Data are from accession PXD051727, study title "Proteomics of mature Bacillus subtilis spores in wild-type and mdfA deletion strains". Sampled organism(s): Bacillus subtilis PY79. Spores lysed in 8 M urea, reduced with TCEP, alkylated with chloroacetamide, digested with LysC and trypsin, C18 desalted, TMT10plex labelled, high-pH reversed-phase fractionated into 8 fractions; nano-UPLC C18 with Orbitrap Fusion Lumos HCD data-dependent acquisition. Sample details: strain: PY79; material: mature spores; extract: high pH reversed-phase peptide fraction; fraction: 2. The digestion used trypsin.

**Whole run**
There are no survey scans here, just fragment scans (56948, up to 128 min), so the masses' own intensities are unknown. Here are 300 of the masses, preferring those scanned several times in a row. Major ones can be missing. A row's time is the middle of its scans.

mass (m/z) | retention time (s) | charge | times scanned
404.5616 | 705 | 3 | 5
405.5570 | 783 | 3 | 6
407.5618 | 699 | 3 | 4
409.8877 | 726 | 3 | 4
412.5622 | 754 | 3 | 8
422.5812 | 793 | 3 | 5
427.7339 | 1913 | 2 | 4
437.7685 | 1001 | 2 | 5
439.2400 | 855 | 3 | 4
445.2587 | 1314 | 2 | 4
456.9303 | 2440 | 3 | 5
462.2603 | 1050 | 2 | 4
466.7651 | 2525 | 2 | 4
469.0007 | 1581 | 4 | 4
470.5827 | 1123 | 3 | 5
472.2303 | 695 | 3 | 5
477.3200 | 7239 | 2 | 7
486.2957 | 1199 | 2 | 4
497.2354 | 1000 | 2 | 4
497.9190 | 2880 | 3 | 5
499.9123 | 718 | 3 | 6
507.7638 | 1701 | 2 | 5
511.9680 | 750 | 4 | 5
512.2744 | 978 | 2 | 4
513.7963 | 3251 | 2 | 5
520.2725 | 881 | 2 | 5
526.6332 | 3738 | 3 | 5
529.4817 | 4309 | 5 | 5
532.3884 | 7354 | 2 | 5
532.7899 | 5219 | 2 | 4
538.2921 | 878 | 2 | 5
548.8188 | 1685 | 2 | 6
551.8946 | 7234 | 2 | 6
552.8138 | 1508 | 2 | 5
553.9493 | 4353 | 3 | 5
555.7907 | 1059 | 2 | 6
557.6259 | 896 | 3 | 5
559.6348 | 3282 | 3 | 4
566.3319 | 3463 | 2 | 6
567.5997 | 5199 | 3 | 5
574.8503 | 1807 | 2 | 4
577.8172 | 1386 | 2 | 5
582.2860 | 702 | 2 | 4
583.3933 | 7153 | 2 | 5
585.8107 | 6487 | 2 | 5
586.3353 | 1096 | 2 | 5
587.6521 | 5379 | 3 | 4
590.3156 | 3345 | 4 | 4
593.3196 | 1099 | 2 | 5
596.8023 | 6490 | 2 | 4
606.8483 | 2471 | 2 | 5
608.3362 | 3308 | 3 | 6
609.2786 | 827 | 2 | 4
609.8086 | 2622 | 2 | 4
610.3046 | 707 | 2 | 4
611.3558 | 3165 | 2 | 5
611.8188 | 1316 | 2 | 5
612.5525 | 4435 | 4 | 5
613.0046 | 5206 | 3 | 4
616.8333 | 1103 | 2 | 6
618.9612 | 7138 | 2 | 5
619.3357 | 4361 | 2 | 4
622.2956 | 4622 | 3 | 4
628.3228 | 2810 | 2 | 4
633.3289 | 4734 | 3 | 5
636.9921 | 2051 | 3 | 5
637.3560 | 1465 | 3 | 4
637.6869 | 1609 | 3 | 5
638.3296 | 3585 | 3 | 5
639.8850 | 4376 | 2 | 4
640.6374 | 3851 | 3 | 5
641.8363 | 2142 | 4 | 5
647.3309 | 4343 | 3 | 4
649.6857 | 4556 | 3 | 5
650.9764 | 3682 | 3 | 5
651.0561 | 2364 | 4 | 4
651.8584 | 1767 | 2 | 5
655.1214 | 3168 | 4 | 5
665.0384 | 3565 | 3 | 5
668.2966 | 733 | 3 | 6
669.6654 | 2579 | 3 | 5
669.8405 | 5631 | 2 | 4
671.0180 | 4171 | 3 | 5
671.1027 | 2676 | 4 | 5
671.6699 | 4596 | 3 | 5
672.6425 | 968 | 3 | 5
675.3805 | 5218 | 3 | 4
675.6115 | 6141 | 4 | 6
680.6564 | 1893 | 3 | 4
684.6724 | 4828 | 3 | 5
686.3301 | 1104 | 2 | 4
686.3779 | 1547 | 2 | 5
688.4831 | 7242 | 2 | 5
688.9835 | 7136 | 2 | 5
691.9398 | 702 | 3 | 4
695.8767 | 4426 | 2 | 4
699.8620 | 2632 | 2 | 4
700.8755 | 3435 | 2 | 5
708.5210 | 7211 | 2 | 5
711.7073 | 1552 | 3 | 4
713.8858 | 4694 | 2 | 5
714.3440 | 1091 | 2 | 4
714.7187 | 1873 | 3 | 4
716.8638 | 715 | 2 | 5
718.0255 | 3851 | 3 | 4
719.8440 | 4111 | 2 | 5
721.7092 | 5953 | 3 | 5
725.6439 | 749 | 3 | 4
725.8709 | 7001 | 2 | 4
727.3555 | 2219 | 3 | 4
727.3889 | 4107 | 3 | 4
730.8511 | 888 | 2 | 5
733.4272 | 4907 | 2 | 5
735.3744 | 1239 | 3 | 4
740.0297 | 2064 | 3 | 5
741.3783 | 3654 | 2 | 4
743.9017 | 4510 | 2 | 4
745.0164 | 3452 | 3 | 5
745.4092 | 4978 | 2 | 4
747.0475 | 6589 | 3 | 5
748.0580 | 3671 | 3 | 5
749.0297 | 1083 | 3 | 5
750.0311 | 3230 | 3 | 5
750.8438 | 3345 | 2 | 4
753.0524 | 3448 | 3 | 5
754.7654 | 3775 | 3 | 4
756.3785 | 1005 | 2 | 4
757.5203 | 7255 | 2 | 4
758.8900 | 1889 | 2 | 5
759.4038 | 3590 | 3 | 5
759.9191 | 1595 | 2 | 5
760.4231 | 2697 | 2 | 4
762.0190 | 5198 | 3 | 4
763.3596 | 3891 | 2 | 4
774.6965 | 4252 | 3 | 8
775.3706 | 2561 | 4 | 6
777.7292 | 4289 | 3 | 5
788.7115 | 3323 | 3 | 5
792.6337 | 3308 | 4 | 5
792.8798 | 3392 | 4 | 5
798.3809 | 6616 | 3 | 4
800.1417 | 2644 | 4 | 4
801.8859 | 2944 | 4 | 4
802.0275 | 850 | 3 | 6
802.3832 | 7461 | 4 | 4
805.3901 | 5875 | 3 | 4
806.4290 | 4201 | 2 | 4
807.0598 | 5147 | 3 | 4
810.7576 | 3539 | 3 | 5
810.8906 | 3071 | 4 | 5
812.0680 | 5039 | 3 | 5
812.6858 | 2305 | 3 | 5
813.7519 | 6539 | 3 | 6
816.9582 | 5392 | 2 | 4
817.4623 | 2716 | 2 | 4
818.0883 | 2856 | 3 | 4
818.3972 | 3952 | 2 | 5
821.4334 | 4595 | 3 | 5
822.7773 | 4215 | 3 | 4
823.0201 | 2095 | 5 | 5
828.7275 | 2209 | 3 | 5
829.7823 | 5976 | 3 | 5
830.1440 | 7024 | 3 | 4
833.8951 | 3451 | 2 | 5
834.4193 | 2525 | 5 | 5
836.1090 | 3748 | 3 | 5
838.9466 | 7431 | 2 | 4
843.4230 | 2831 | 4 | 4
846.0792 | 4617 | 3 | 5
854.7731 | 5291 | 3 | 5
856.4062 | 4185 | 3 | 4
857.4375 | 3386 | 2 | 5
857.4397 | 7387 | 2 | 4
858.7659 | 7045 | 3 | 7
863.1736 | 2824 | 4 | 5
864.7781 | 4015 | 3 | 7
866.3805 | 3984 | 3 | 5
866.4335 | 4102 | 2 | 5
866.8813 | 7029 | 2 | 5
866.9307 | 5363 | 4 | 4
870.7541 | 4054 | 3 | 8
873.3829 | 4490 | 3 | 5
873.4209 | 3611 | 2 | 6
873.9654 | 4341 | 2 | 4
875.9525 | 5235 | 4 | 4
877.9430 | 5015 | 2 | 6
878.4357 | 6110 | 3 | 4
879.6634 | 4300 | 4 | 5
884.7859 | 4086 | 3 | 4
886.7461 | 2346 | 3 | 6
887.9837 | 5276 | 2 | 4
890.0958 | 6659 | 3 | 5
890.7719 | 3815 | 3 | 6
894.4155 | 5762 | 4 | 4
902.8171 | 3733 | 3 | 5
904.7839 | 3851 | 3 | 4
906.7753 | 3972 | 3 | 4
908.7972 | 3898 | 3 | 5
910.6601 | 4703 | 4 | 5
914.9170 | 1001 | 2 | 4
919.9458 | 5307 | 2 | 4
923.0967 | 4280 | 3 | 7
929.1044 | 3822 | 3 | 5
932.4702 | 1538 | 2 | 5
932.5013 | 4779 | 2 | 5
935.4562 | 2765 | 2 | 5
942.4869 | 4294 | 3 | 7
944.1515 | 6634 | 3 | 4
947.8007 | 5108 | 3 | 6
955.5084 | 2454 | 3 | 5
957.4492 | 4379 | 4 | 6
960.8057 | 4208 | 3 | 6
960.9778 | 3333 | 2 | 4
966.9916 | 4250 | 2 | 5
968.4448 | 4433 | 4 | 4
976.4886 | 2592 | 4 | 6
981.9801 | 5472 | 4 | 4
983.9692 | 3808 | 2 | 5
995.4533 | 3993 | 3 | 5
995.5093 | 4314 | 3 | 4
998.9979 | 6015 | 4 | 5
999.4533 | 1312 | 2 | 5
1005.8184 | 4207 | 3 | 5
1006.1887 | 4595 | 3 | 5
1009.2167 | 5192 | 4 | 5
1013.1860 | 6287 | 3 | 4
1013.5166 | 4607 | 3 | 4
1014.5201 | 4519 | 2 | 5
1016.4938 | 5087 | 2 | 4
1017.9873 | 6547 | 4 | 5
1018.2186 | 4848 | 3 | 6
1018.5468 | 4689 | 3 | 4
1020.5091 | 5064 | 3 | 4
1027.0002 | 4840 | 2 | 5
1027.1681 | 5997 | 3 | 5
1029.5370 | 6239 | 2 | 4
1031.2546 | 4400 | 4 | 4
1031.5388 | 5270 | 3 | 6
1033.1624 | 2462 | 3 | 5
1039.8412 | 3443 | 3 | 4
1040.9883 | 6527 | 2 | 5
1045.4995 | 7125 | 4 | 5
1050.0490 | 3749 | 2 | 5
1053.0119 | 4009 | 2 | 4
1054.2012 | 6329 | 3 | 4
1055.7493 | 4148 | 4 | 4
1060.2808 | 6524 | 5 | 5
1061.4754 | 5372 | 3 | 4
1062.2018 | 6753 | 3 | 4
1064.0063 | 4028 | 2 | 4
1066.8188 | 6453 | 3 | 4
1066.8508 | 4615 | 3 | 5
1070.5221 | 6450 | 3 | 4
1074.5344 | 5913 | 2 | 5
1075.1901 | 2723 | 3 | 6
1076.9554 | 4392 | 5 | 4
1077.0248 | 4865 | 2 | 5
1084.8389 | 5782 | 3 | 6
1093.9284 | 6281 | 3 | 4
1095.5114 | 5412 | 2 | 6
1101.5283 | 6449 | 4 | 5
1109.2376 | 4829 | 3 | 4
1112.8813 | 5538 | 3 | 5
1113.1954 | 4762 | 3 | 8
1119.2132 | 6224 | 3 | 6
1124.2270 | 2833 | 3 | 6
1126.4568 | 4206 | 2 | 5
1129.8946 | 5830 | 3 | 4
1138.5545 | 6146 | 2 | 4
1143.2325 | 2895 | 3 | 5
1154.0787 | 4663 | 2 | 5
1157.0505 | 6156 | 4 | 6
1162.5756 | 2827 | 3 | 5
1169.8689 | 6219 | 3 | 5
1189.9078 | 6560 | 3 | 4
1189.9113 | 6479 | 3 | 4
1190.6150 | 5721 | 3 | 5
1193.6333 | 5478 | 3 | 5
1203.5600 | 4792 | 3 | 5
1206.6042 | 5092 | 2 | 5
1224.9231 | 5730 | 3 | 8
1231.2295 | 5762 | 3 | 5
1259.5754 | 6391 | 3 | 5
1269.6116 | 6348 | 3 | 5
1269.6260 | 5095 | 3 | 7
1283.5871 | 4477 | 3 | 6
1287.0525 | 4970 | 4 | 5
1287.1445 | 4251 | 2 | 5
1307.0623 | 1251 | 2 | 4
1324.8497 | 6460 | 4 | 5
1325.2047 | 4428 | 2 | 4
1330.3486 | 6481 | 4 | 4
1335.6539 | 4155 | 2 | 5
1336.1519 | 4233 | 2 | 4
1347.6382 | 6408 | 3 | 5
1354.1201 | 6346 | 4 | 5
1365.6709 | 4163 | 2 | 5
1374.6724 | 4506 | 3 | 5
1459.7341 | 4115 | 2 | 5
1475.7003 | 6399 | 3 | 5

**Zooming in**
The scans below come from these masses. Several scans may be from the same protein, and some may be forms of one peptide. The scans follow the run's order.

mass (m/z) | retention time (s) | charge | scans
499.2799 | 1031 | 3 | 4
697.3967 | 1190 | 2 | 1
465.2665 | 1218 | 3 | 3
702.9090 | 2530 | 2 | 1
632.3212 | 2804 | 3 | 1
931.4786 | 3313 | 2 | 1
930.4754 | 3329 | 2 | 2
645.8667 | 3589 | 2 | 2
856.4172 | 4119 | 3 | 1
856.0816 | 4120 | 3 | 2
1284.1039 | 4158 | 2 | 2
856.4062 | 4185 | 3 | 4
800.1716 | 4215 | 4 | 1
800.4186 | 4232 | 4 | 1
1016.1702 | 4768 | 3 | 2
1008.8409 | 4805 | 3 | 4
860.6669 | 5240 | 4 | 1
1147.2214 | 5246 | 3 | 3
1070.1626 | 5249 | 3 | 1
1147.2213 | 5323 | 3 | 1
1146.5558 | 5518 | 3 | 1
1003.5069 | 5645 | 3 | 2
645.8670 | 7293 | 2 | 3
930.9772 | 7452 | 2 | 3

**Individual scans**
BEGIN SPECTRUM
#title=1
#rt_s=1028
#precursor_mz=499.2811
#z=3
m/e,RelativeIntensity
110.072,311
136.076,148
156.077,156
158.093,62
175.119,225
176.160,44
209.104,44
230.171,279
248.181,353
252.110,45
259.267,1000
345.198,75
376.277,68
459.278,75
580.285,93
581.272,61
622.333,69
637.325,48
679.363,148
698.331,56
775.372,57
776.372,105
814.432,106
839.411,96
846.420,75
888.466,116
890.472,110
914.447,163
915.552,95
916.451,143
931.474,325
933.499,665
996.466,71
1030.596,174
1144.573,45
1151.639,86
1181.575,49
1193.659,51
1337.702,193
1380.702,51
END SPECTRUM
ID: [TMT6plex]-N[Deamidated]K[TMT6plex]VN[Deamidated]NYQR
ID confidence: 40%
Alternatives: [TMT6plex]-N[Deamidated]K[TMT6plex]VNN[Deamidated]YQR - 25%
Interpreted peaks, assuming the first: 136.076 = immonium Y, 158.093 = y1-17, 175.119 = y1, 230.171 = cleaved tag, 345.198 = b1, 580.285 = y4, 1030.596 = b5, 1151.639 = y7, 1193.659 = b6

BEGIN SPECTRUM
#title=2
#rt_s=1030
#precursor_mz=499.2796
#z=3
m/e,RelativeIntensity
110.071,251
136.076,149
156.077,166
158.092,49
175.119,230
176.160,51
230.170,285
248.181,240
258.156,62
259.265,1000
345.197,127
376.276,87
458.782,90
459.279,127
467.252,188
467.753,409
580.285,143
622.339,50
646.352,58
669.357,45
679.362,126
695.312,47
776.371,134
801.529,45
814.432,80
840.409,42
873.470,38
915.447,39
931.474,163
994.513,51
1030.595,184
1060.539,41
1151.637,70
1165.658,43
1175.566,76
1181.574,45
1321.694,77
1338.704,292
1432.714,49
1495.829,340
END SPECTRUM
ID: [TMT6plex]-N[Deamidated]K[TMT6plex]VN[Deamidated]NYQR
ID confidence: 99%
Interpreted peaks: 136.076 = immonium Y, 158.092 = y1-17, 175.119 = y1, 230.170 = cleaved tag, 345.197 = b1, 458.782 = b4(2+), 580.285 = y4, 695.312 = y5, 801.529 = b3, 1030.595 = b5, 1151.637 = y7, 1495.829 = p

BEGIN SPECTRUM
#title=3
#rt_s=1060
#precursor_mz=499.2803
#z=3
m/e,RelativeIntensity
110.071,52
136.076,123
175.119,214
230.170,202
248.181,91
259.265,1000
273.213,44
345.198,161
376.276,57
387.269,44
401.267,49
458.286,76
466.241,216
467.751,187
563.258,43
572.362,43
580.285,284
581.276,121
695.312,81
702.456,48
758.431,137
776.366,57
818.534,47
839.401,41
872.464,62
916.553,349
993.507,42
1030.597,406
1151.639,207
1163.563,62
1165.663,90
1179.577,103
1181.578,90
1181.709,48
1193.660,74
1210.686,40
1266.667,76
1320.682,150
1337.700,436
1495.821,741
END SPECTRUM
Same precursor as scan 2. Shared peaks include that scan's b1, b5, y1, y4, y5 and y7.
ID: [TMT6plex]-N[Deamidated]K[TMT6plex]VN[Deamidated]NYQR
ID confidence: 90%
Alternatives: [TMT6plex]-N[Deamidated]K[TMT6plex]VNN[Deamidated]YQR - 10%
Interpreted peaks, assuming the first: 136.076 = immonium Y, 175.119 = y1, 230.170 = cleaved tag, 345.198 = b1, 401.267 = b3(2+), 466.241 = y3, 563.258 = y4-17, 572.362 = int. K[TMT6plex]VN[Deamidated], 580.285 = y4, 695.312 = y5, 702.456 = b2, 916.553 = b4, 1030.597 = b5, 1151.639 = y7, 1165.663 = a6, 1193.660 = b6, 1495.821 = p

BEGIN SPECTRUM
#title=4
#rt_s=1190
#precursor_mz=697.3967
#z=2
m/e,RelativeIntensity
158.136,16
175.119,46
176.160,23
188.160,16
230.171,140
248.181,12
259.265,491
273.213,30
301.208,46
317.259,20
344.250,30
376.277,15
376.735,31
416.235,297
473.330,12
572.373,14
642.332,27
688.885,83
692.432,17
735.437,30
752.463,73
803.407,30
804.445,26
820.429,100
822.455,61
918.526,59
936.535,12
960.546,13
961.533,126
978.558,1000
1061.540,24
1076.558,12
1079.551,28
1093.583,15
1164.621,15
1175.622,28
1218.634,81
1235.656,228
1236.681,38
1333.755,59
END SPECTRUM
ID: [TMT6plex]-ADPEYGK[TMT6plex]R
ID confidence: 99%
Interpreted peaks: 175.119 = y1, 230.171 = cleaved tag, 273.213 = a1, 301.208 = b1, 376.735 = y4(2+), 416.235 = b2, 572.373 = y3-17, 642.332 = b4, 688.885 = p-17(2+), 735.437 = y4-17, 752.463 = y4, 804.445 = int. PEYGK[TMT6plex], 960.546 = y6-18, 961.533 = y6-17, 978.558 = y6, 1076.558 = y7-17, 1093.583 = y7

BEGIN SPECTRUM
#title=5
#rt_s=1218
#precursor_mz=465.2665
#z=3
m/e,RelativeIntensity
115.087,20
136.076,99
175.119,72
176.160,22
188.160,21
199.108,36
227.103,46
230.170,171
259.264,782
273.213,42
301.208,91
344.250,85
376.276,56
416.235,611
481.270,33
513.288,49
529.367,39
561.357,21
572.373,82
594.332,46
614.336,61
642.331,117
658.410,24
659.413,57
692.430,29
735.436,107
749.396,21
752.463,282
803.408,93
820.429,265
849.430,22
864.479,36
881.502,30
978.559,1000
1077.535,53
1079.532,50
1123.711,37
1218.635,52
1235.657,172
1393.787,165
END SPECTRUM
The same neutral mass as scan 4, at another charge and at about the same time. Shared peaks include scan 4's b1, b2, b4, y1, y4 and y6.
ID: [TMT6plex]-ADPEYGK[TMT6plex]R
ID confidence: 99%
Interpreted peaks: 136.076 = immonium Y, 175.119 = y1, 199.108 = int. PE-28, 227.103 = int. PE, 230.170 = cleaved tag, 273.213 = a1, 301.208 = b1, 416.235 = b2, 481.270 = y6-17(2+), 513.288 = b3, 572.373 = y3-17, 614.336 = a4, 642.331 = b4, 735.436 = y4-17, 752.463 = y4, 864.479 = y5-17, 881.502 = y5, 978.559 = y6, 1393.787 = p

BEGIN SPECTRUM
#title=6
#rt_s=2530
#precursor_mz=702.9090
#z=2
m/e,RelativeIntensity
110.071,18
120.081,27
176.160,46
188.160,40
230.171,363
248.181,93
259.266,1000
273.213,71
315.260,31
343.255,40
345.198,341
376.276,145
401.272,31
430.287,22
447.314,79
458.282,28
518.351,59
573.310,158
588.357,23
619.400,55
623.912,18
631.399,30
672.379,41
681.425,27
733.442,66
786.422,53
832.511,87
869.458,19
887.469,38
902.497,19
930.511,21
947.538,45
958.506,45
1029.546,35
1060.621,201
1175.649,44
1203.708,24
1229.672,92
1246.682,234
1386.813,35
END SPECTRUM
ID: [TMT6plex]-N[Deamidated]LDVNTAAK[TMT6plex]
ID confidence: 99%
Interpreted peaks: 230.171 = cleaved tag, 345.198 = b1, 376.276 = y1, 430.287 = a2, 447.314 = y2, 458.282 = b2, 518.351 = y3, 573.310 = b3, 619.400 = y4, 672.379 = b4, 733.442 = y5, 786.422 = b5, 832.511 = y6, 869.458 = b6-18, 887.469 = b6, 930.511 = y7-17, 947.538 = y7, 958.506 = b7, 1029.546 = b8, 1060.621 = y8

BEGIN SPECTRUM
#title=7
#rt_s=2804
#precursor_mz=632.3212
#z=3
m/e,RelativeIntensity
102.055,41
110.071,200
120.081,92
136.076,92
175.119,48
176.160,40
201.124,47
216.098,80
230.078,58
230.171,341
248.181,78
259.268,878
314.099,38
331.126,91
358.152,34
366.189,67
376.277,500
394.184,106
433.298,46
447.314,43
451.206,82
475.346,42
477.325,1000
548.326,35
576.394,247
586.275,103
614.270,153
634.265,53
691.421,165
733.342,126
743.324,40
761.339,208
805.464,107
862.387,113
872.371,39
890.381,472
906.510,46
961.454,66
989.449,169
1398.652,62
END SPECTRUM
ID: GAGAHGYFEVTNDVTK[TMT6plex]
ID confidence: 99%
Interpreted peaks: 102.055 = immonium E, 110.071 = immonium H, 120.081 = immonium F, 136.076 = immonium Y, 201.124 = int. VT, 216.098 = int. TN, 230.078 = int. ND, 230.171 = cleaved tag, 331.126 = int. TND, 358.152 = int. HGY, 366.189 = a5, 376.277 = y1, 394.184 = b5, 451.206 = b6, 477.325 = y2, 576.394 = y3, 586.275 = a7, 614.270 = b7, 691.421 = y4, 733.342 = a8, 743.324 = b8-18, 761.339 = b8, 805.464 = y5, 862.387 = a9, 872.371 = b9-18, 890.381 = b9, 906.510 = y6, 961.454 = a10, 989.449 = b10

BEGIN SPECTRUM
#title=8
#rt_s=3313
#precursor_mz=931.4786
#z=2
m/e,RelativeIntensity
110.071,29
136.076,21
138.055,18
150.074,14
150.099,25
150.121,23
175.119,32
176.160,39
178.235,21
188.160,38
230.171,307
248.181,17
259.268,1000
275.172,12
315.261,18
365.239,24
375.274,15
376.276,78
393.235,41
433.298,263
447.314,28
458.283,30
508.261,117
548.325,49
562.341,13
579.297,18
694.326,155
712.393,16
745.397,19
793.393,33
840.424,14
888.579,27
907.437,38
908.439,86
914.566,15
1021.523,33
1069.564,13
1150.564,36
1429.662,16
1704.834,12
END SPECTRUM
ID: [TMT6plex]-YDADVNLEYN[Deamidated]GK[TMT6plex] via the M+2 peak
ID confidence: 90%
Interpreted peaks: 136.076 = immonium Y, 230.171 = cleaved tag, 365.239 = a1, 376.276 = y1, 393.235 = b1, 433.298 = y2, 508.261 = b2, 548.325 = y3, 579.297 = b3, 694.326 = b4, 793.393 = b5, 840.424 = y5, 907.437 = b6, 908.439 = b6 13C

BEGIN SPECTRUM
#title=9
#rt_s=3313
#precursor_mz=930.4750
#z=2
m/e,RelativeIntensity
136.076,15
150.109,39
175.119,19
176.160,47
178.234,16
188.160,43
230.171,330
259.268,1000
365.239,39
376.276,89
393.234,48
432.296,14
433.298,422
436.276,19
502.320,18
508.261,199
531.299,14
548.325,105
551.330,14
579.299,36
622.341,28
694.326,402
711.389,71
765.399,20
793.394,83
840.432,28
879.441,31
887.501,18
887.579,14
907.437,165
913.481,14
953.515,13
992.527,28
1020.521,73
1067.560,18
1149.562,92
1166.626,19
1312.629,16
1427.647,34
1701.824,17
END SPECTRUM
ID: [TMT6plex]-YDADVNLEYN[Deamidated]GK[TMT6plex]
ID confidence: 99%
Interpreted peaks: 136.076 = immonium Y, 230.171 = cleaved tag, 365.239 = a1, 376.276 = y1, 393.234 = b1, 433.298 = y2, 508.261 = b2, 531.299 = y3-17, 548.325 = y3, 579.299 = b3, 694.326 = b4, 711.389 = y4, 765.399 = a5, 793.394 = b5, 840.432 = y5, 879.441 = a6, 907.437 = b6, 953.515 = y6, 992.527 = a7, 1020.521 = b7, 1067.560 = y7, 1149.562 = b8, 1166.626 = y8, 1312.629 = b9, 1427.647 = b10

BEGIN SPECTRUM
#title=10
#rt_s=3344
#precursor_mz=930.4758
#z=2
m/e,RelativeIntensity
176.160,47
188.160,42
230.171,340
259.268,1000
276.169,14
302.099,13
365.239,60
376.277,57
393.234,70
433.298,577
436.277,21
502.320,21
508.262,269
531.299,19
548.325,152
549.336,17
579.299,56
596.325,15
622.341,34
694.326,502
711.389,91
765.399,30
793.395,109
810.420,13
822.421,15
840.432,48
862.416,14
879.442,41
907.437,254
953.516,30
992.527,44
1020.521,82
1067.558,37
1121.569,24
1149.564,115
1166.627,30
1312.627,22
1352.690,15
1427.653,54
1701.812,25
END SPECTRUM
The same precursor as scan 9. Shared peaks include scan 9's y1, y2, y3, y4, y5, y6, y7 and y8.
ID: [TMT6plex]-YDADVNLEYN[Deamidated]GK[TMT6plex]
ID confidence: 99%
Interpreted peaks: 230.171 = cleaved tag, 302.099 = int. DAD, 365.239 = a1, 376.277 = y1, 393.234 = b1, 433.298 = y2, 508.262 = b2, 531.299 = y3-17, 548.325 = y3, 579.299 = b3, 694.326 = b4, 711.389 = y4, 765.399 = a5, 793.395 = b5, 822.421 = y5-18, 840.432 = y5, 879.442 = a6, 907.437 = b6, 953.516 = y6, 992.527 = a7, 1020.521 = b7, 1067.558 = y7, 1121.569 = a8, 1149.564 = b8, 1166.627 = y8, 1312.627 = b9, 1352.690 = y10, 1427.653 = b10

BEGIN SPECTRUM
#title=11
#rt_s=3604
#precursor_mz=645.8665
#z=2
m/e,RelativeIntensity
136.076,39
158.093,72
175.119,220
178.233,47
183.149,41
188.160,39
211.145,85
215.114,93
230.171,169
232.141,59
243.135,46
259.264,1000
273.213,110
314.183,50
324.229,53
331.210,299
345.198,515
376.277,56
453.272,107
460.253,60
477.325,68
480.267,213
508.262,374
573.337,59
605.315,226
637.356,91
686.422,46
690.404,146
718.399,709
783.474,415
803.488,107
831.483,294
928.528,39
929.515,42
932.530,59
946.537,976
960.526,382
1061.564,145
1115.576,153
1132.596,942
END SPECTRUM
ID: [TMT6plex]-DYPLIEVGR
ID confidence: 99%
Interpreted peaks: 136.076 = immonium Y, 158.093 = y1-17, 175.119 = y1, 183.149 = int. PL-28, 211.145 = int. PL, 215.114 = y2-17, 230.171 = cleaved tag, 232.141 = y2, 243.135 = int. IE, 314.183 = y3-17, 324.229 = int. PLI, 331.210 = y3, 345.198 = b1, 453.272 = int. PLIE, 460.253 = y4, 480.267 = a2, 508.262 = b2, 573.337 = y5, 605.315 = b3, 637.356 = p-17(2+), 686.422 = y6, 690.404 = a4, 718.399 = b4, 783.474 = y7, 803.488 = a5, 831.483 = b5, 928.528 = y8-18, 929.515 = y8-17, 932.530 = a6, 946.537 = y8, 960.526 = b6

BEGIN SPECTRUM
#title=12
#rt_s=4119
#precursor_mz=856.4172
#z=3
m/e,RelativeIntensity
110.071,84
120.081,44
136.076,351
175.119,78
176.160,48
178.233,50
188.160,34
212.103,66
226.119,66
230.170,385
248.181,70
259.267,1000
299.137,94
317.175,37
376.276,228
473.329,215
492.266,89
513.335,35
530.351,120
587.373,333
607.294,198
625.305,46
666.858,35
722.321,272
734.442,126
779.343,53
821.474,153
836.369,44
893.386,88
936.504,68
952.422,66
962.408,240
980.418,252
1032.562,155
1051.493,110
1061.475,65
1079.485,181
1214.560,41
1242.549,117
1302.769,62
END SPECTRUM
ID: [TMT6plex]-FDDN[Deamidated]GGGSVYYEPNSFGGPK[TMT6plex] via the M+1 peak
ID confidence: 90%
Interpreted peaks: 120.081 = immonium F, 136.076 = immonium Y, 212.103 = int. PN, 230.170 = cleaved tag, 299.137 = int. PNS, 376.276 = y1, 473.329 = y2, 492.266 = b2, 530.351 = y3, 587.373 = y4, 607.294 = b3, 722.321 = b4, 734.442 = y5, 779.343 = b5, 821.474 = y6, 836.369 = b6, 893.386 = b7, 952.422 = a8, 962.408 = b8-18, 980.418 = b8, 1032.562 = y8, 1051.493 = a9, 1061.475 = b9-18, 1079.485 = b9, 1214.560 = a10, 1242.549 = b10

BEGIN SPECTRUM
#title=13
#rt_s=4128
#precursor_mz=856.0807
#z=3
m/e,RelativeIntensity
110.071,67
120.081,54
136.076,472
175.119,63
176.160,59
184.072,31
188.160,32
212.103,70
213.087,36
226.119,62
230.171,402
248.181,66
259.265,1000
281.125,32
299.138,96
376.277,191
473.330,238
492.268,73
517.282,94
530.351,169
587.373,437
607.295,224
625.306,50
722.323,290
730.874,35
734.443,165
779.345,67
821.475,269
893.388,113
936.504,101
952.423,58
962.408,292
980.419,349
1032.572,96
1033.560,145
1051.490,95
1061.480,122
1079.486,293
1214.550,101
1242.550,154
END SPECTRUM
ID: [TMT6plex]-FDDN[Deamidated]GGGSVYYEPNSFGGPK[TMT6plex]
ID confidence: 99%
Interpreted peaks: 120.081 = immonium F, 136.076 = immonium Y, 212.103 = int. PN, 230.171 = cleaved tag, 281.125 = int. PNS-18, 299.138 = int. PNS, 376.277 = y1, 473.330 = y2, 492.268 = b2, 530.351 = y3, 587.373 = y4, 607.295 = b3, 722.323 = b4, 734.443 = y5, 779.345 = b5, 821.475 = y6, 893.388 = b7, 952.423 = a8, 962.408 = b8-18, 980.419 = b8, 1032.572 = y8, 1051.490 = a9, 1061.480 = b9-18, 1079.486 = b9, 1214.550 = a10, 1242.550 = b10

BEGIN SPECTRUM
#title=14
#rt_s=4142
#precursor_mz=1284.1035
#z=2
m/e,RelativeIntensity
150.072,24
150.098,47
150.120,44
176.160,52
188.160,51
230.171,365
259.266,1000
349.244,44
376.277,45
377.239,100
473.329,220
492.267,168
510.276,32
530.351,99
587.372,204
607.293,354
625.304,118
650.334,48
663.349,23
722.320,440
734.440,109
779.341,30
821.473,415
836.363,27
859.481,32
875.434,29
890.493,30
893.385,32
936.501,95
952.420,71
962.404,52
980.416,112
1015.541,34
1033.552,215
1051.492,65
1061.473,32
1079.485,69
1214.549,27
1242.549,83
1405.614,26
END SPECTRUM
Against scan 13, this peptide measures about 0.97 Da heavier. Recurring here: that scan's b9, b10, y1, y2, y3, y4, y5 and y6. Shifted by that mass: that scan's y8 to 1033.552.
ID: [TMT6plex]-FDDN[Deamidated]GGGSVYYEPN[Deamidated]SFGGPK[TMT6plex]
ID confidence: 99%
Interpreted peaks: 230.171 = cleaved tag, 349.244 = a1, 376.277 = y1, 377.239 = b1, 473.329 = y2, 492.267 = b2, 530.351 = y3, 587.372 = y4, 607.293 = b3, 722.320 = b4, 734.440 = y5, 779.341 = b5, 821.473 = y6, 836.363 = b6, 893.385 = b7, 936.501 = y7, 952.420 = a8, 962.404 = b8-18, 980.416 = b8, 1015.541 = y8-18, 1033.552 = y8, 1051.492 = a9, 1061.473 = b9-18, 1079.485 = b9, 1214.549 = a10, 1242.549 = b10, 1405.614 = b11

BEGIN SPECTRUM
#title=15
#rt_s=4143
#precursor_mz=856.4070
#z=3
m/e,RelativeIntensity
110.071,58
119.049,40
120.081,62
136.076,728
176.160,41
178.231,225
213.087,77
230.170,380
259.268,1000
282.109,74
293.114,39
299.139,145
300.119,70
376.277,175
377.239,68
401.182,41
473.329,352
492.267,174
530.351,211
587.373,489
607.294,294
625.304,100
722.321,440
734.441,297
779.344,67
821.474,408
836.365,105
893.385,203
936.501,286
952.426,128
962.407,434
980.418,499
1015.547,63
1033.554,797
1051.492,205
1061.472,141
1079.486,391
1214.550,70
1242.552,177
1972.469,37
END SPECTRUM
Same neutral mass as scan 14, in a different charge state and at about the same time. The peaks in common include scan 14's y1, y2, y3, y4, y5, y6, y7 and y8.
ID: [TMT6plex]-FDDN[Deamidated]GGGSVYYEPN[Deamidated]SFGGPK[TMT6plex]
ID confidence: 99%
Interpreted peaks: 120.081 = immonium F, 136.076 = immonium Y, 213.087 = int. PN[Deamidated], 230.170 = cleaved tag, 282.109 = int. PN[Deamidated]S-18, 293.114 = int. YE, 300.119 = int. PN[Deamidated]S, 376.277 = y1, 377.239 = b1, 473.329 = y2, 492.267 = b2, 530.351 = y3, 587.373 = y4, 607.294 = b3, 722.321 = b4, 734.441 = y5, 779.344 = b5, 821.474 = y6, 836.365 = b6, 893.385 = b7, 936.501 = y7, 952.426 = a8, 962.407 = b8-18, 980.418 = b8, 1015.547 = y8-18, 1033.554 = y8, 1051.492 = a9, 1061.472 = b9-18, 1079.486 = b9, 1214.550 = a10, 1242.552 = b10

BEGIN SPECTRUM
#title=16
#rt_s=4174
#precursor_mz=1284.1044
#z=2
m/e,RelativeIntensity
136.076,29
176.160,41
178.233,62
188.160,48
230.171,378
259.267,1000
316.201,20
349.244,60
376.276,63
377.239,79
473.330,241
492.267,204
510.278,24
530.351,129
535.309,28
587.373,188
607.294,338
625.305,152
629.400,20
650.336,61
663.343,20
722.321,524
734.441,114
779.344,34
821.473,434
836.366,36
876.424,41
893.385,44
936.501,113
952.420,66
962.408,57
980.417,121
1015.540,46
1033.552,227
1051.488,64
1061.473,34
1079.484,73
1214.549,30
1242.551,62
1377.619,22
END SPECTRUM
Same precursor as scan 14. Recurring here: scan 14's y1, y2, y3, y4, y5, y6, y7 and y8.
ID: [TMT6plex]-FDDN[Deamidated]GGGSVYYEPN[Deamidated]SFGGPK[TMT6plex]
ID confidence: 99%
Interpreted peaks: 136.076 = immonium Y, 230.171 = cleaved tag, 349.244 = a1, 376.276 = y1, 377.239 = b1, 473.330 = y2, 492.267 = b2, 530.351 = y3, 587.373 = y4, 607.294 = b3, 722.321 = b4, 734.441 = y5, 779.344 = b5, 821.473 = y6, 836.366 = b6, 893.385 = b7, 936.501 = y7, 952.420 = a8, 962.408 = b8-18, 980.417 = b8, 1015.540 = y8-18, 1033.552 = y8, 1051.488 = a9, 1061.473 = b9-18, 1079.484 = b9, 1214.549 = a10, 1242.551 = b10

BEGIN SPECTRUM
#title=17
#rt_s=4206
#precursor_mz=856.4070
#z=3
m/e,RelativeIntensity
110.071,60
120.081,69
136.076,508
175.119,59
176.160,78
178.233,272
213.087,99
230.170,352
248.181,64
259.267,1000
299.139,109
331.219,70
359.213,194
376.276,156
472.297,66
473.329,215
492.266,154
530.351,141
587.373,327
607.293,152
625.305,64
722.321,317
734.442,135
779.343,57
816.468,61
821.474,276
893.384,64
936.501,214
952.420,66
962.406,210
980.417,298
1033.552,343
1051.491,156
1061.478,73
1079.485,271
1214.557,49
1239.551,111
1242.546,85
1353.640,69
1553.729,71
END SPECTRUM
Same precursor as scan 15. Shared peaks include that scan's y1, y2, y3, y4, y5, y6, y7 and y8.
ID: [TMT6plex]-FDDN[Deamidated]GGGSVYYEPN[Deamidated]SFGGPK[TMT6plex]
ID confidence: 99%
Interpreted peaks: 120.081 = immonium F, 136.076 = immonium Y, 213.087 = int. PN[Deamidated], 230.170 = cleaved tag, 359.213 = y5-17(2+), 376.276 = y1, 473.329 = y2, 492.266 = b2, 530.351 = y3, 587.373 = y4, 607.293 = b3, 722.321 = b4, 734.442 = y5, 779.343 = b5, 821.474 = y6, 893.384 = b7, 936.501 = y7, 952.420 = a8, 962.406 = b8-18, 980.417 = b8, 1033.552 = y8, 1051.491 = a9, 1061.478 = b9-18, 1079.485 = b9, 1214.557 = a10, 1242.546 = b10

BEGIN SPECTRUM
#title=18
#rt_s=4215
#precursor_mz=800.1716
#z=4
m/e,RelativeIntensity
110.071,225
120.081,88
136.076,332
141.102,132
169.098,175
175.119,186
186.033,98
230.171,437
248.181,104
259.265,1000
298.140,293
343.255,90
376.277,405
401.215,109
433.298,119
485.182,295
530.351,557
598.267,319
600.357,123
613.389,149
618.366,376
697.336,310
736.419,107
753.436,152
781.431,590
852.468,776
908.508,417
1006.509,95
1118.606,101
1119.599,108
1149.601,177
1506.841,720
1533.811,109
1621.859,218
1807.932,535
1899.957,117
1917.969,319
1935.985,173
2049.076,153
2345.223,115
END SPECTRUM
ID: [TMT6plex]-ISTSYAPAEIQGEDGTIVIDTIHRPER
ID confidence: 90%
Interpreted peaks: 110.071 = immonium H, 136.076 = immonium Y, 141.102 = int. AP-28, 169.098 = int. AP, 175.119 = y1, 230.171 = cleaved tag, 298.140 = int. PAE, 343.255 = b1, 401.215 = y3, 600.357 = b4-18, 618.366 = b4, 753.436 = a5, 781.431 = b5, 852.468 = b6, 908.508 = y7, 1006.509 = y8-17, 1118.606 = y9-18, 1119.599 = y9-17, 1149.601 = b9, 1506.841 = y13, 1621.859 = y14, 1807.932 = y16, 1917.969 = y17-18, 1935.985 = y17, 2049.076 = y18

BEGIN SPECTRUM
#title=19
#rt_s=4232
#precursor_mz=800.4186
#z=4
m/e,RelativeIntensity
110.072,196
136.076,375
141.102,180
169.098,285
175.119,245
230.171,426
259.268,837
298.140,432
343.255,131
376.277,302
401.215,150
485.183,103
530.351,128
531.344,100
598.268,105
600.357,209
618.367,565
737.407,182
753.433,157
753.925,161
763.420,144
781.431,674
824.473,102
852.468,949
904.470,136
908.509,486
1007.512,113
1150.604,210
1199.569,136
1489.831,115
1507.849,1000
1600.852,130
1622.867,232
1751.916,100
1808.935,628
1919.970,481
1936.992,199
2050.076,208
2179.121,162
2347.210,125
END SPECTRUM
Against scan 18, the neutral mass is about 0.99 Da heavier. Recurring here: scan 18's b1, b4, b5, b6, y1, y3 and y7. Shifted by that mass: that scan's y17 to 1936.992, y18 to 2050.076.
ID: [TMT6plex]-ISTSYAPAEIQ[Deamidated]GEDGTIVIDTIHRPER
ID confidence: 85%
Interpreted peaks: 110.072 = immonium H, 136.076 = immonium Y, 141.102 = int. AP-28, 169.098 = int. AP, 175.119 = y1, 230.171 = cleaved tag, 298.140 = int. PAE, 343.255 = b1, 401.215 = y3, 600.357 = b4-18, 618.367 = b4, 753.433 = a5, 753.925 = y13(2+), 763.420 = b5-18, 781.431 = b5, 824.473 = a6, 852.468 = b6, 904.470 = y16(2+), 908.509 = y7, 1936.992 = y17, 2050.076 = y18, 2179.121 = y19, 2347.210 = y21

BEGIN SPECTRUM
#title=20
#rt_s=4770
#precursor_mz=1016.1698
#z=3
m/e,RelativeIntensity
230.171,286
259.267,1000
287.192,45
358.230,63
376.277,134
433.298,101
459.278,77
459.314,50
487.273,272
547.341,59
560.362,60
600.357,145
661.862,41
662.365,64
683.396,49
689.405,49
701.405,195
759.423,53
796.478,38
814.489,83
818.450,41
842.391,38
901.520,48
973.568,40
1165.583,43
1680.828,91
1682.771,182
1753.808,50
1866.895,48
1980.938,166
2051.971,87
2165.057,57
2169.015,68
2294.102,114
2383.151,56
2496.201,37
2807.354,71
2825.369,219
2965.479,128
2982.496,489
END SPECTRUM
ID: [TMT6plex]-GAEITISASGADENDALNALEETM[Oxidation]K[TMT6plex] with a sodium ion in place of a proton (+21.982 Da) (unlocalised)
ID confidence: 90%
Interpreted peaks: 230.171 = cleaved tag, 287.192 = b1, 358.230 = b2, 376.277 = y1, 459.278 = a3, 459.314 = y2-64, 487.273 = b3, 560.362 = y3-64, 600.357 = b4, 683.396 = b5-18, 689.405 = y4-64, 701.405 = b5, 796.478 = b6-18, 814.489 = b6, 818.450 = y5-64, 901.520 = b7, 1680.828 = y13-64, 1682.771 = b15, 1753.808 = b16, 1866.895 = b17, 1980.938 = b18, 2051.971 = b19, 2165.057 = b20, 2169.015 = y19-64, 2294.102 = b21, 2383.151 = y21-64

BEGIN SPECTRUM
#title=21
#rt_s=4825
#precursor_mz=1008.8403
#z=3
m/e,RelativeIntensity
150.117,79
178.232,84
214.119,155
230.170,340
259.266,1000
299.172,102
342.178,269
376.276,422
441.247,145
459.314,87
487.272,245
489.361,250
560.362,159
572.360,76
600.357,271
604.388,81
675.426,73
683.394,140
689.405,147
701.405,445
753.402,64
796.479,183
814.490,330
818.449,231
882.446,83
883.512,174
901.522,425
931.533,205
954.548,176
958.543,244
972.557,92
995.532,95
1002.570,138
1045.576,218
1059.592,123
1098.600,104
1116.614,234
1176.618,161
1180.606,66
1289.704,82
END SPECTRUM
Relative to scan 20, this peptide measures about 21.99 Da lighter. Shared peaks include that scan's b3, b4, b5, b6, b7 and y1.
ID: [TMT6plex]-GAEITISASGADENDALNALEETM[Oxidation]K[TMT6plex]
ID confidence: 99%
Interpreted peaks: 230.170 = cleaved tag, 299.172 = int. ALN, 376.276 = y1, 459.314 = y2-64, 487.272 = b3, 560.362 = y3-64, 572.360 = a4, 600.357 = b4, 683.394 = b5-18, 689.405 = y4-64, 701.405 = b5, 753.402 = y4, 796.479 = b6-18, 814.490 = b6, 818.449 = y5-64, 882.446 = y5, 883.512 = b7-18, 901.522 = b7, 931.533 = y6-64, 954.548 = b8-18, 972.557 = b8, 995.532 = y6, 1002.570 = y7-64, 1059.592 = b9, 1098.600 = b10-18, 1116.614 = b10, 1180.606 = y8

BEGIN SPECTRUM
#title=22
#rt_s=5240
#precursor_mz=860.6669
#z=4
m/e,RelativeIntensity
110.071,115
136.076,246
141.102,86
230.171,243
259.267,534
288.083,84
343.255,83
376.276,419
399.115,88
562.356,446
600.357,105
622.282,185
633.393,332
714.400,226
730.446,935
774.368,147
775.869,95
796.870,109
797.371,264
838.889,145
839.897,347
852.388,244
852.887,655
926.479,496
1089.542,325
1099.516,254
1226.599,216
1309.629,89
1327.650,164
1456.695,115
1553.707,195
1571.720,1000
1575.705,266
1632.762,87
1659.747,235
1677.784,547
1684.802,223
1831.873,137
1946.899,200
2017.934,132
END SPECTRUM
ID: [TMT6plex]-IAGENPDYHTEDLFN[Deamidated]AIEN[Deamidated]GDYPAWK[TMT6plex]
ID confidence: 75%
Alternatives: [TMT6plex]-IAGENPDYHTEDLFNAIEN[Deamidated]GDYPAWK[TMT6plex] via the M+1 peak - 15%
Interpreted peaks, assuming the first: 110.071 = immonium H, 136.076 = immonium Y, 230.171 = cleaved tag, 288.083 = int. N[Deamidated]GD, 343.255 = b1, 376.276 = y1, 562.356 = y2, 600.357 = b4, 633.393 = y3, 714.400 = b5, 730.446 = y4, 926.479 = b7, 1089.542 = b8, 1226.599 = b9, 1309.629 = y9, 1327.650 = b10, 1456.695 = b11, 1553.707 = b12-18, 1571.720 = b12, 1684.802 = b13, 1831.873 = b14, 1946.899 = b15, 2017.934 = b16

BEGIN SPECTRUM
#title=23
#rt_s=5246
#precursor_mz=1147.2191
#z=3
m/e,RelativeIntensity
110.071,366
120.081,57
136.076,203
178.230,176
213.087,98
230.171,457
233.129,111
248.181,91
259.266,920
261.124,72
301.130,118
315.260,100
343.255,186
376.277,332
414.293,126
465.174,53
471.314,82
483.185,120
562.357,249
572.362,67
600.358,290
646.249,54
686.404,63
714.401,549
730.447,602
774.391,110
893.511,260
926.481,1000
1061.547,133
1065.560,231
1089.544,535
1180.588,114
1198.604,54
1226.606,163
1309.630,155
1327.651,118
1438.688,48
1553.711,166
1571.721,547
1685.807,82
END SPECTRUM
ID: [TMT6plex]-IAGENPDYHTEDLFN[Deamidated]AIEN[Deamidated]GDYPAWK[TMT6plex]
ID confidence: 60%
Alternatives: [TMT6plex]-IAGENPDYHTEDLFNAIEN[Deamidated]GDYPAWK[TMT6plex] via the M+1 peak - 35%
Interpreted peaks, assuming the first: 110.071 = immonium H, 120.081 = immonium F, 136.076 = immonium Y, 213.087 = int. PD, 230.171 = cleaved tag, 233.129 = int. YP-28, 261.124 = int. YP, 301.130 = int. YH, 315.260 = a1, 343.255 = b1, 376.277 = y1, 414.293 = b2, 471.314 = b3, 483.185 = int. HTED, 562.357 = y2, 572.362 = a4, 600.358 = b4, 686.404 = a5, 714.401 = b5, 730.447 = y4, 893.511 = y5, 926.481 = b7, 1061.547 = a8, 1065.560 = y7, 1089.544 = b8, 1180.588 = y8, 1198.604 = a9, 1226.606 = b9, 1309.630 = y9, 1327.651 = b10, 1438.688 = b11-18, 1553.711 = b12-18, 1571.721 = b12

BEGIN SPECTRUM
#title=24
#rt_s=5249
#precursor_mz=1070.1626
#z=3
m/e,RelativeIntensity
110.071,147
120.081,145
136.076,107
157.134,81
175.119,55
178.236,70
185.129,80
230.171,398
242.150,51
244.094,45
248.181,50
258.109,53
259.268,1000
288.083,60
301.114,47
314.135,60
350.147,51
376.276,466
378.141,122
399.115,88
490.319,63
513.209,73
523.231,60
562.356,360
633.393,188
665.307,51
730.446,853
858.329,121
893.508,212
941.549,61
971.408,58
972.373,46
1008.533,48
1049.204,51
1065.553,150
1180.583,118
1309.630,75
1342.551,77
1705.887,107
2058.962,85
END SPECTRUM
ID: IAGENPDYHTEDLFNAIENGDYPAWK[TMT6plex]
ID confidence: 90%
Interpreted peaks: 110.071 = immonium H, 120.081 = immonium F, 136.076 = immonium Y, 157.134 = a2, 185.129 = b2, 230.171 = cleaved tag, 242.150 = b3, 244.094 = int. EN, 258.109 = int. AGE, 301.114 = int. GEN, 376.276 = y1, 513.209 = int. PDYH, 562.356 = y2, 633.393 = y3, 730.446 = y4, 893.508 = y5, 1008.533 = y6, 1065.553 = y7, 1342.551 = b12

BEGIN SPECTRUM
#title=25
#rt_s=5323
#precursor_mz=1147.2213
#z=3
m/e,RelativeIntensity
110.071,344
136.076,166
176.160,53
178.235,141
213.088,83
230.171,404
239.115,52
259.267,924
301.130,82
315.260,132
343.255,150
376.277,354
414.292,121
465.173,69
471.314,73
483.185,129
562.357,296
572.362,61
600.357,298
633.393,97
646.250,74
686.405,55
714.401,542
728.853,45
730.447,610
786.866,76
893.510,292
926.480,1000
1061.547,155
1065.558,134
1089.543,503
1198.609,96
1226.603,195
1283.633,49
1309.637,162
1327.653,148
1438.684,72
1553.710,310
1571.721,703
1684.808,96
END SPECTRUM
ID: [TMT6plex]-IAGENPDYHTEDLFNAIEN[Deamidated]GDYPAWK[TMT6plex] via the M+1 peak
ID confidence: 70%
Alternatives: [TMT6plex]-IAGENPDYHTEDLFN[Deamidated]AIEN[Deamidated]GDYPAWK[TMT6plex] - 15%
Interpreted peaks, assuming the first: 110.071 = immonium H, 136.076 = immonium Y, 213.088 = int. PD, 230.171 = cleaved tag, 239.115 = int. HT, 301.130 = int. YH, 315.260 = a1, 343.255 = b1, 376.277 = y1, 414.292 = b2, 471.314 = b3, 483.185 = int. HTED, 562.357 = y2, 572.362 = a4, 600.357 = b4, 633.393 = y3, 686.405 = a5, 714.401 = b5, 728.853 = b11(2+), 730.447 = y4, 893.510 = y5, 926.480 = b7, 1061.547 = a8, 1065.558 = y7, 1089.543 = b8, 1198.609 = a9, 1226.603 = b9, 1309.637 = y9, 1327.653 = b10, 1438.684 = b11-18, 1553.710 = b12-18, 1571.721 = b12, 1684.808 = b13

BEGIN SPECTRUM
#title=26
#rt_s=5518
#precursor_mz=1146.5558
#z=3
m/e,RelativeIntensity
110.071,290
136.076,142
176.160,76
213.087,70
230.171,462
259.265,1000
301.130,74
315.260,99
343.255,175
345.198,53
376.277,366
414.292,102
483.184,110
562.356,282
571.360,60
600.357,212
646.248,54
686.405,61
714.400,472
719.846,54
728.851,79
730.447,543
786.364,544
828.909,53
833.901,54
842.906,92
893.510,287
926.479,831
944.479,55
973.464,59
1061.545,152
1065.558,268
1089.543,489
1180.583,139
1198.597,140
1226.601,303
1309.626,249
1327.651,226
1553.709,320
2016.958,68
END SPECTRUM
Relative to scan 24, the neutral mass is about 229.18 Da heavier. The peaks in common include that scan's y1, y2, y4, y5 and y7.
ID: [TMT6plex]-IAGENPDYHTEDLFNAIENGDYPAWK[TMT6plex]
ID confidence: 90%
Interpreted peaks: 110.071 = immonium H, 136.076 = immonium Y, 213.087 = int. PD, 230.171 = cleaved tag, 301.130 = int. YH, 315.260 = a1, 343.255 = b1, 376.277 = y1, 414.292 = b2, 483.184 = int. HTED, 562.356 = y2, 600.357 = b4, 686.405 = a5, 714.400 = b5, 719.846 = b11-18(2+), 728.851 = b11(2+), 730.447 = y4, 786.364 = b12(2+), 833.901 = b13-18(2+), 842.906 = b13(2+), 893.510 = y5, 926.479 = b7, 973.464 = b15(2+), 1061.545 = a8, 1065.558 = y7, 1089.543 = b8, 1226.601 = b9, 1327.651 = b10, 1553.709 = b12-18, 2016.958 = b16

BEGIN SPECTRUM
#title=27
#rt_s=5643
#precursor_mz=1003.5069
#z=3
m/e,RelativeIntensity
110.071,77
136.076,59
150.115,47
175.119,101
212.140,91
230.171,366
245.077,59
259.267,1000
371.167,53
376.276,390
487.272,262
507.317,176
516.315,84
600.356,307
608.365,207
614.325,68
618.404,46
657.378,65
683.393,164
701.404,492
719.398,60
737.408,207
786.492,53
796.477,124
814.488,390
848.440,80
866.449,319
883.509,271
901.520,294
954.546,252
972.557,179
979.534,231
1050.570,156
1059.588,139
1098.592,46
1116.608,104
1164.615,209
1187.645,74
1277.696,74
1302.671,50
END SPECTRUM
Relative to scan 21, this peptide measures about 16.00 Da lighter. Shared peaks include that scan's b4, b5, b6, b7, b8, b9, b10 and y1. Moved by the same mass: that scan's y4 to 737.408, y5 to 866.449, y6 to 979.534, y8 to 1164.615.
ID: [TMT6plex]-GAEITISASGADENDALNALEETMK[TMT6plex]
ID confidence: 99%
Interpreted peaks: 230.171 = cleaved tag, 245.077 = int. DE, 376.276 = y1, 487.272 = b3, 507.317 = y2, 600.356 = b4, 608.365 = y3, 683.393 = b5-18, 701.404 = b5, 719.398 = y4-18, 737.408 = y4, 786.492 = a6, 796.477 = b6-18, 814.488 = b6, 848.440 = y5-18, 866.449 = y5, 883.509 = b7-18, 901.520 = b7, 954.546 = b8-18, 972.557 = b8, 979.534 = y6, 1050.570 = y7, 1059.588 = b9, 1098.592 = b10-18, 1116.608 = b10, 1164.615 = y8, 1187.645 = b11, 1277.696 = y9, 1302.671 = b12

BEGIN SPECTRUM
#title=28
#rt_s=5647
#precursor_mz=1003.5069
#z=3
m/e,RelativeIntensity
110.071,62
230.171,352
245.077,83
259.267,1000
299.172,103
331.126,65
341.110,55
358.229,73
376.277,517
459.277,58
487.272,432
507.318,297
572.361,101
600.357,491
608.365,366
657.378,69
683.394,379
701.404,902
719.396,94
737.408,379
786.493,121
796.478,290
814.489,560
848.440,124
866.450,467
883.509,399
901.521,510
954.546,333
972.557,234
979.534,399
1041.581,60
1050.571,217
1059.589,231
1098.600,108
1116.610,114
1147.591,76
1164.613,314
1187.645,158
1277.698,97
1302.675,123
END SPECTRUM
Same precursor as scan 27 and at about the same time. The peaks in common include that scan's y2, y3, y4, y5, y6, y7, y8 and y9.
ID: [TMT6plex]-GAEITISASGADENDALNALEETMK[TMT6plex]
ID confidence: 99%
Interpreted peaks: 230.171 = cleaved tag, 245.077 = int. DE, 299.172 = int. ALN, 331.126 = int. SGAD, 358.229 = b2, 376.277 = y1, 459.277 = a3, 487.272 = b3, 507.318 = y2, 572.361 = a4, 600.357 = b4, 608.365 = y3, 683.394 = b5-18, 701.404 = b5, 719.396 = y4-18, 737.408 = y4, 786.493 = a6, 796.478 = b6-18, 814.489 = b6, 848.440 = y5-18, 866.450 = y5, 883.509 = b7-18, 901.521 = b7, 954.546 = b8-18, 972.557 = b8, 979.534 = y6, 1041.581 = b9-18, 1050.571 = y7, 1059.589 = b9, 1098.600 = b10-18, 1116.610 = b10, 1147.591 = y8-17, 1164.613 = y8, 1187.645 = b11, 1277.698 = y9, 1302.675 = b12

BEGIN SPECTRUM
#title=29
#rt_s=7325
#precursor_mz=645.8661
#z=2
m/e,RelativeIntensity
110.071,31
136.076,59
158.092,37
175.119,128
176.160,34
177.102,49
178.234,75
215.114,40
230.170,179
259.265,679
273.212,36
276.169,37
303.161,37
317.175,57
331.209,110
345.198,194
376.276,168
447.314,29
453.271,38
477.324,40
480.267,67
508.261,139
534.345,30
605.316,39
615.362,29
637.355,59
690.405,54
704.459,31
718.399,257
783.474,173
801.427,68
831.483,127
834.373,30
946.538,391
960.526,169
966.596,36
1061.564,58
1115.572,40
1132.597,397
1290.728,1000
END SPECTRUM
Same precursor as scan 11, but 62 min later. Shared peaks include that scan's b3, b4, b5, b6, y1, y3, y7 and y8.
ID: [TMT6plex]-DYPLIEVGR
ID confidence: 99%
Interpreted peaks: 136.076 = immonium Y, 158.092 = y1-17, 175.119 = y1, 215.114 = y2-17, 230.170 = cleaved tag, 331.209 = y3, 345.198 = b1, 453.271 = int. PLIE, 480.267 = a2, 508.261 = b2, 605.316 = b3, 637.355 = p-17(2+), 690.405 = a4, 718.399 = b4, 783.474 = y7, 831.483 = b5, 946.538 = y8, 960.526 = b6, 1290.728 = p

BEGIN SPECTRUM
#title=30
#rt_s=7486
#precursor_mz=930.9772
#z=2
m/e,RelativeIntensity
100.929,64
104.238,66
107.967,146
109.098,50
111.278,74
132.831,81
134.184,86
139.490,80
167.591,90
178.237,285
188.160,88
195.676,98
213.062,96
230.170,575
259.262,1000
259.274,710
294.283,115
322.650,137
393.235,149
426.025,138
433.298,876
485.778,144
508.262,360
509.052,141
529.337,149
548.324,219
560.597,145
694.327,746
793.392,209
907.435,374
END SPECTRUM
ID: [TMT6plex]-YDADVNLEYN[Deamidated]GK[TMT6plex] via the M+1 peak
ID confidence: 90%
Interpreted peaks: 230.170 = cleaved tag, 393.235 = b1, 433.298 = y2, 508.262 = b2, 548.324 = y3, 694.327 = b4, 793.392 = b5, 907.435 = b6

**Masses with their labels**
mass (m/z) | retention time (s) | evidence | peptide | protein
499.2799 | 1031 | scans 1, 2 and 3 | [TMT6plex]-N[Deamidated]K[TMT6plex]VN[Deamidated]NYQR | katA
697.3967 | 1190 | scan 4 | [TMT6plex]-ADPEYGK[TMT6plex]R | katA
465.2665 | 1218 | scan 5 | [TMT6plex]-ADPEYGK[TMT6plex]R | katA
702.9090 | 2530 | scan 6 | [TMT6plex]-N[Deamidated]LDVNTAAK[TMT6plex] | katA
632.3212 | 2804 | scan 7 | GAGAHGYFEVTNDVTK[TMT6plex] | katA
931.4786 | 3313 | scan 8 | [TMT6plex]-YDADVNLEYN[Deamidated]GK[TMT6plex] via the M+2 peak | ptsH
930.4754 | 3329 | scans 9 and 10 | [TMT6plex]-YDADVNLEYN[Deamidated]GK[TMT6plex] | ptsH
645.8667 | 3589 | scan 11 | [TMT6plex]-DYPLIEVGR | katA
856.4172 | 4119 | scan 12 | [TMT6plex]-FDDN[Deamidated]GGGSVYYEPNSFGGPK[TMT6plex] via the M+1 peak | katA
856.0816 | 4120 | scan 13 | [TMT6plex]-FDDN[Deamidated]GGGSVYYEPNSFGGPK[TMT6plex] | katA
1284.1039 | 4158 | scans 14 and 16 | [TMT6plex]-FDDN[Deamidated]GGGSVYYEPN[Deamidated]SFGGPK[TMT6plex] | katA
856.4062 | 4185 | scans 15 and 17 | [TMT6plex]-FDDN[Deamidated]GGGSVYYEPN[Deamidated]SFGGPK[TMT6plex] | katA
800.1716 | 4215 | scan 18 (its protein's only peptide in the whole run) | [TMT6plex]-ISTSYAPAEIQGEDGTIVIDTIHRPER | iolU (rests on one peptide)
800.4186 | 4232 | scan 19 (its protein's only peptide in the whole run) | [TMT6plex]-ISTSYAPAEIQ[Deamidated]GEDGTIVIDTIHRPER | iolU (rests on one peptide)
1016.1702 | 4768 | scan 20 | [TMT6plex]-GAEITISASGADENDALNALEETM[Oxidation]K[TMT6plex] + a sodium ion in place of a proton (+21.982 Da) (site open) | ptsH
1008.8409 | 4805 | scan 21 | [TMT6plex]-GAEITISASGADENDALNALEETM[Oxidation]K[TMT6plex] | ptsH
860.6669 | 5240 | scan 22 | [TMT6plex]-IAGENPDYHTEDLFN[Deamidated]AIEN[Deamidated]GDYPAWK[TMT6plex] (uncertain) | katA
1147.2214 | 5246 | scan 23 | [TMT6plex]-IAGENPDYHTEDLFN[Deamidated]AIEN[Deamidated]GDYPAWK[TMT6plex] (uncertain) | katA
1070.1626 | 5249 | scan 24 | IAGENPDYHTEDLFNAIENGDYPAWK[TMT6plex] | katA
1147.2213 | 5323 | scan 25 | [TMT6plex]-IAGENPDYHTEDLFNAIEN[Deamidated]GDYPAWK[TMT6plex] via the M+1 peak (uncertain) | katA
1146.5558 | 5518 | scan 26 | [TMT6plex]-IAGENPDYHTEDLFNAIENGDYPAWK[TMT6plex] | katA
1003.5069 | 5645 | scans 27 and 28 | [TMT6plex]-GAEITISASGADENDALNALEETMK[TMT6plex] | ptsH
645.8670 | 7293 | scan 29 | [TMT6plex]-DYPLIEVGR | katA
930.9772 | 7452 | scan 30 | [TMT6plex]-YDADVNLEYN[Deamidated]GK[TMT6plex] via the M+1 peak | ptsH

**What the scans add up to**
- Scans 2, 3, 4, 5, 6, 7, 11, 12, 13, 14, 15, 16, 17, 22, 23, 24, 25, 26 and 29: 7 peptides of Vegetative catalase (katA, P26901). These scans cover residues 57-72, 223-257, 286-294, 359-366, 372-391 and 463-470 of its 483 residues. Scan 1 may belong here too.
- Scans 8, 9, 10, 20, 21, 27, 28 and 30: 2 peptides of Phosphocarrier protein HPr (ptsH, P08877). These scans cover residues 29-40 and 58-82 of its 88 residues.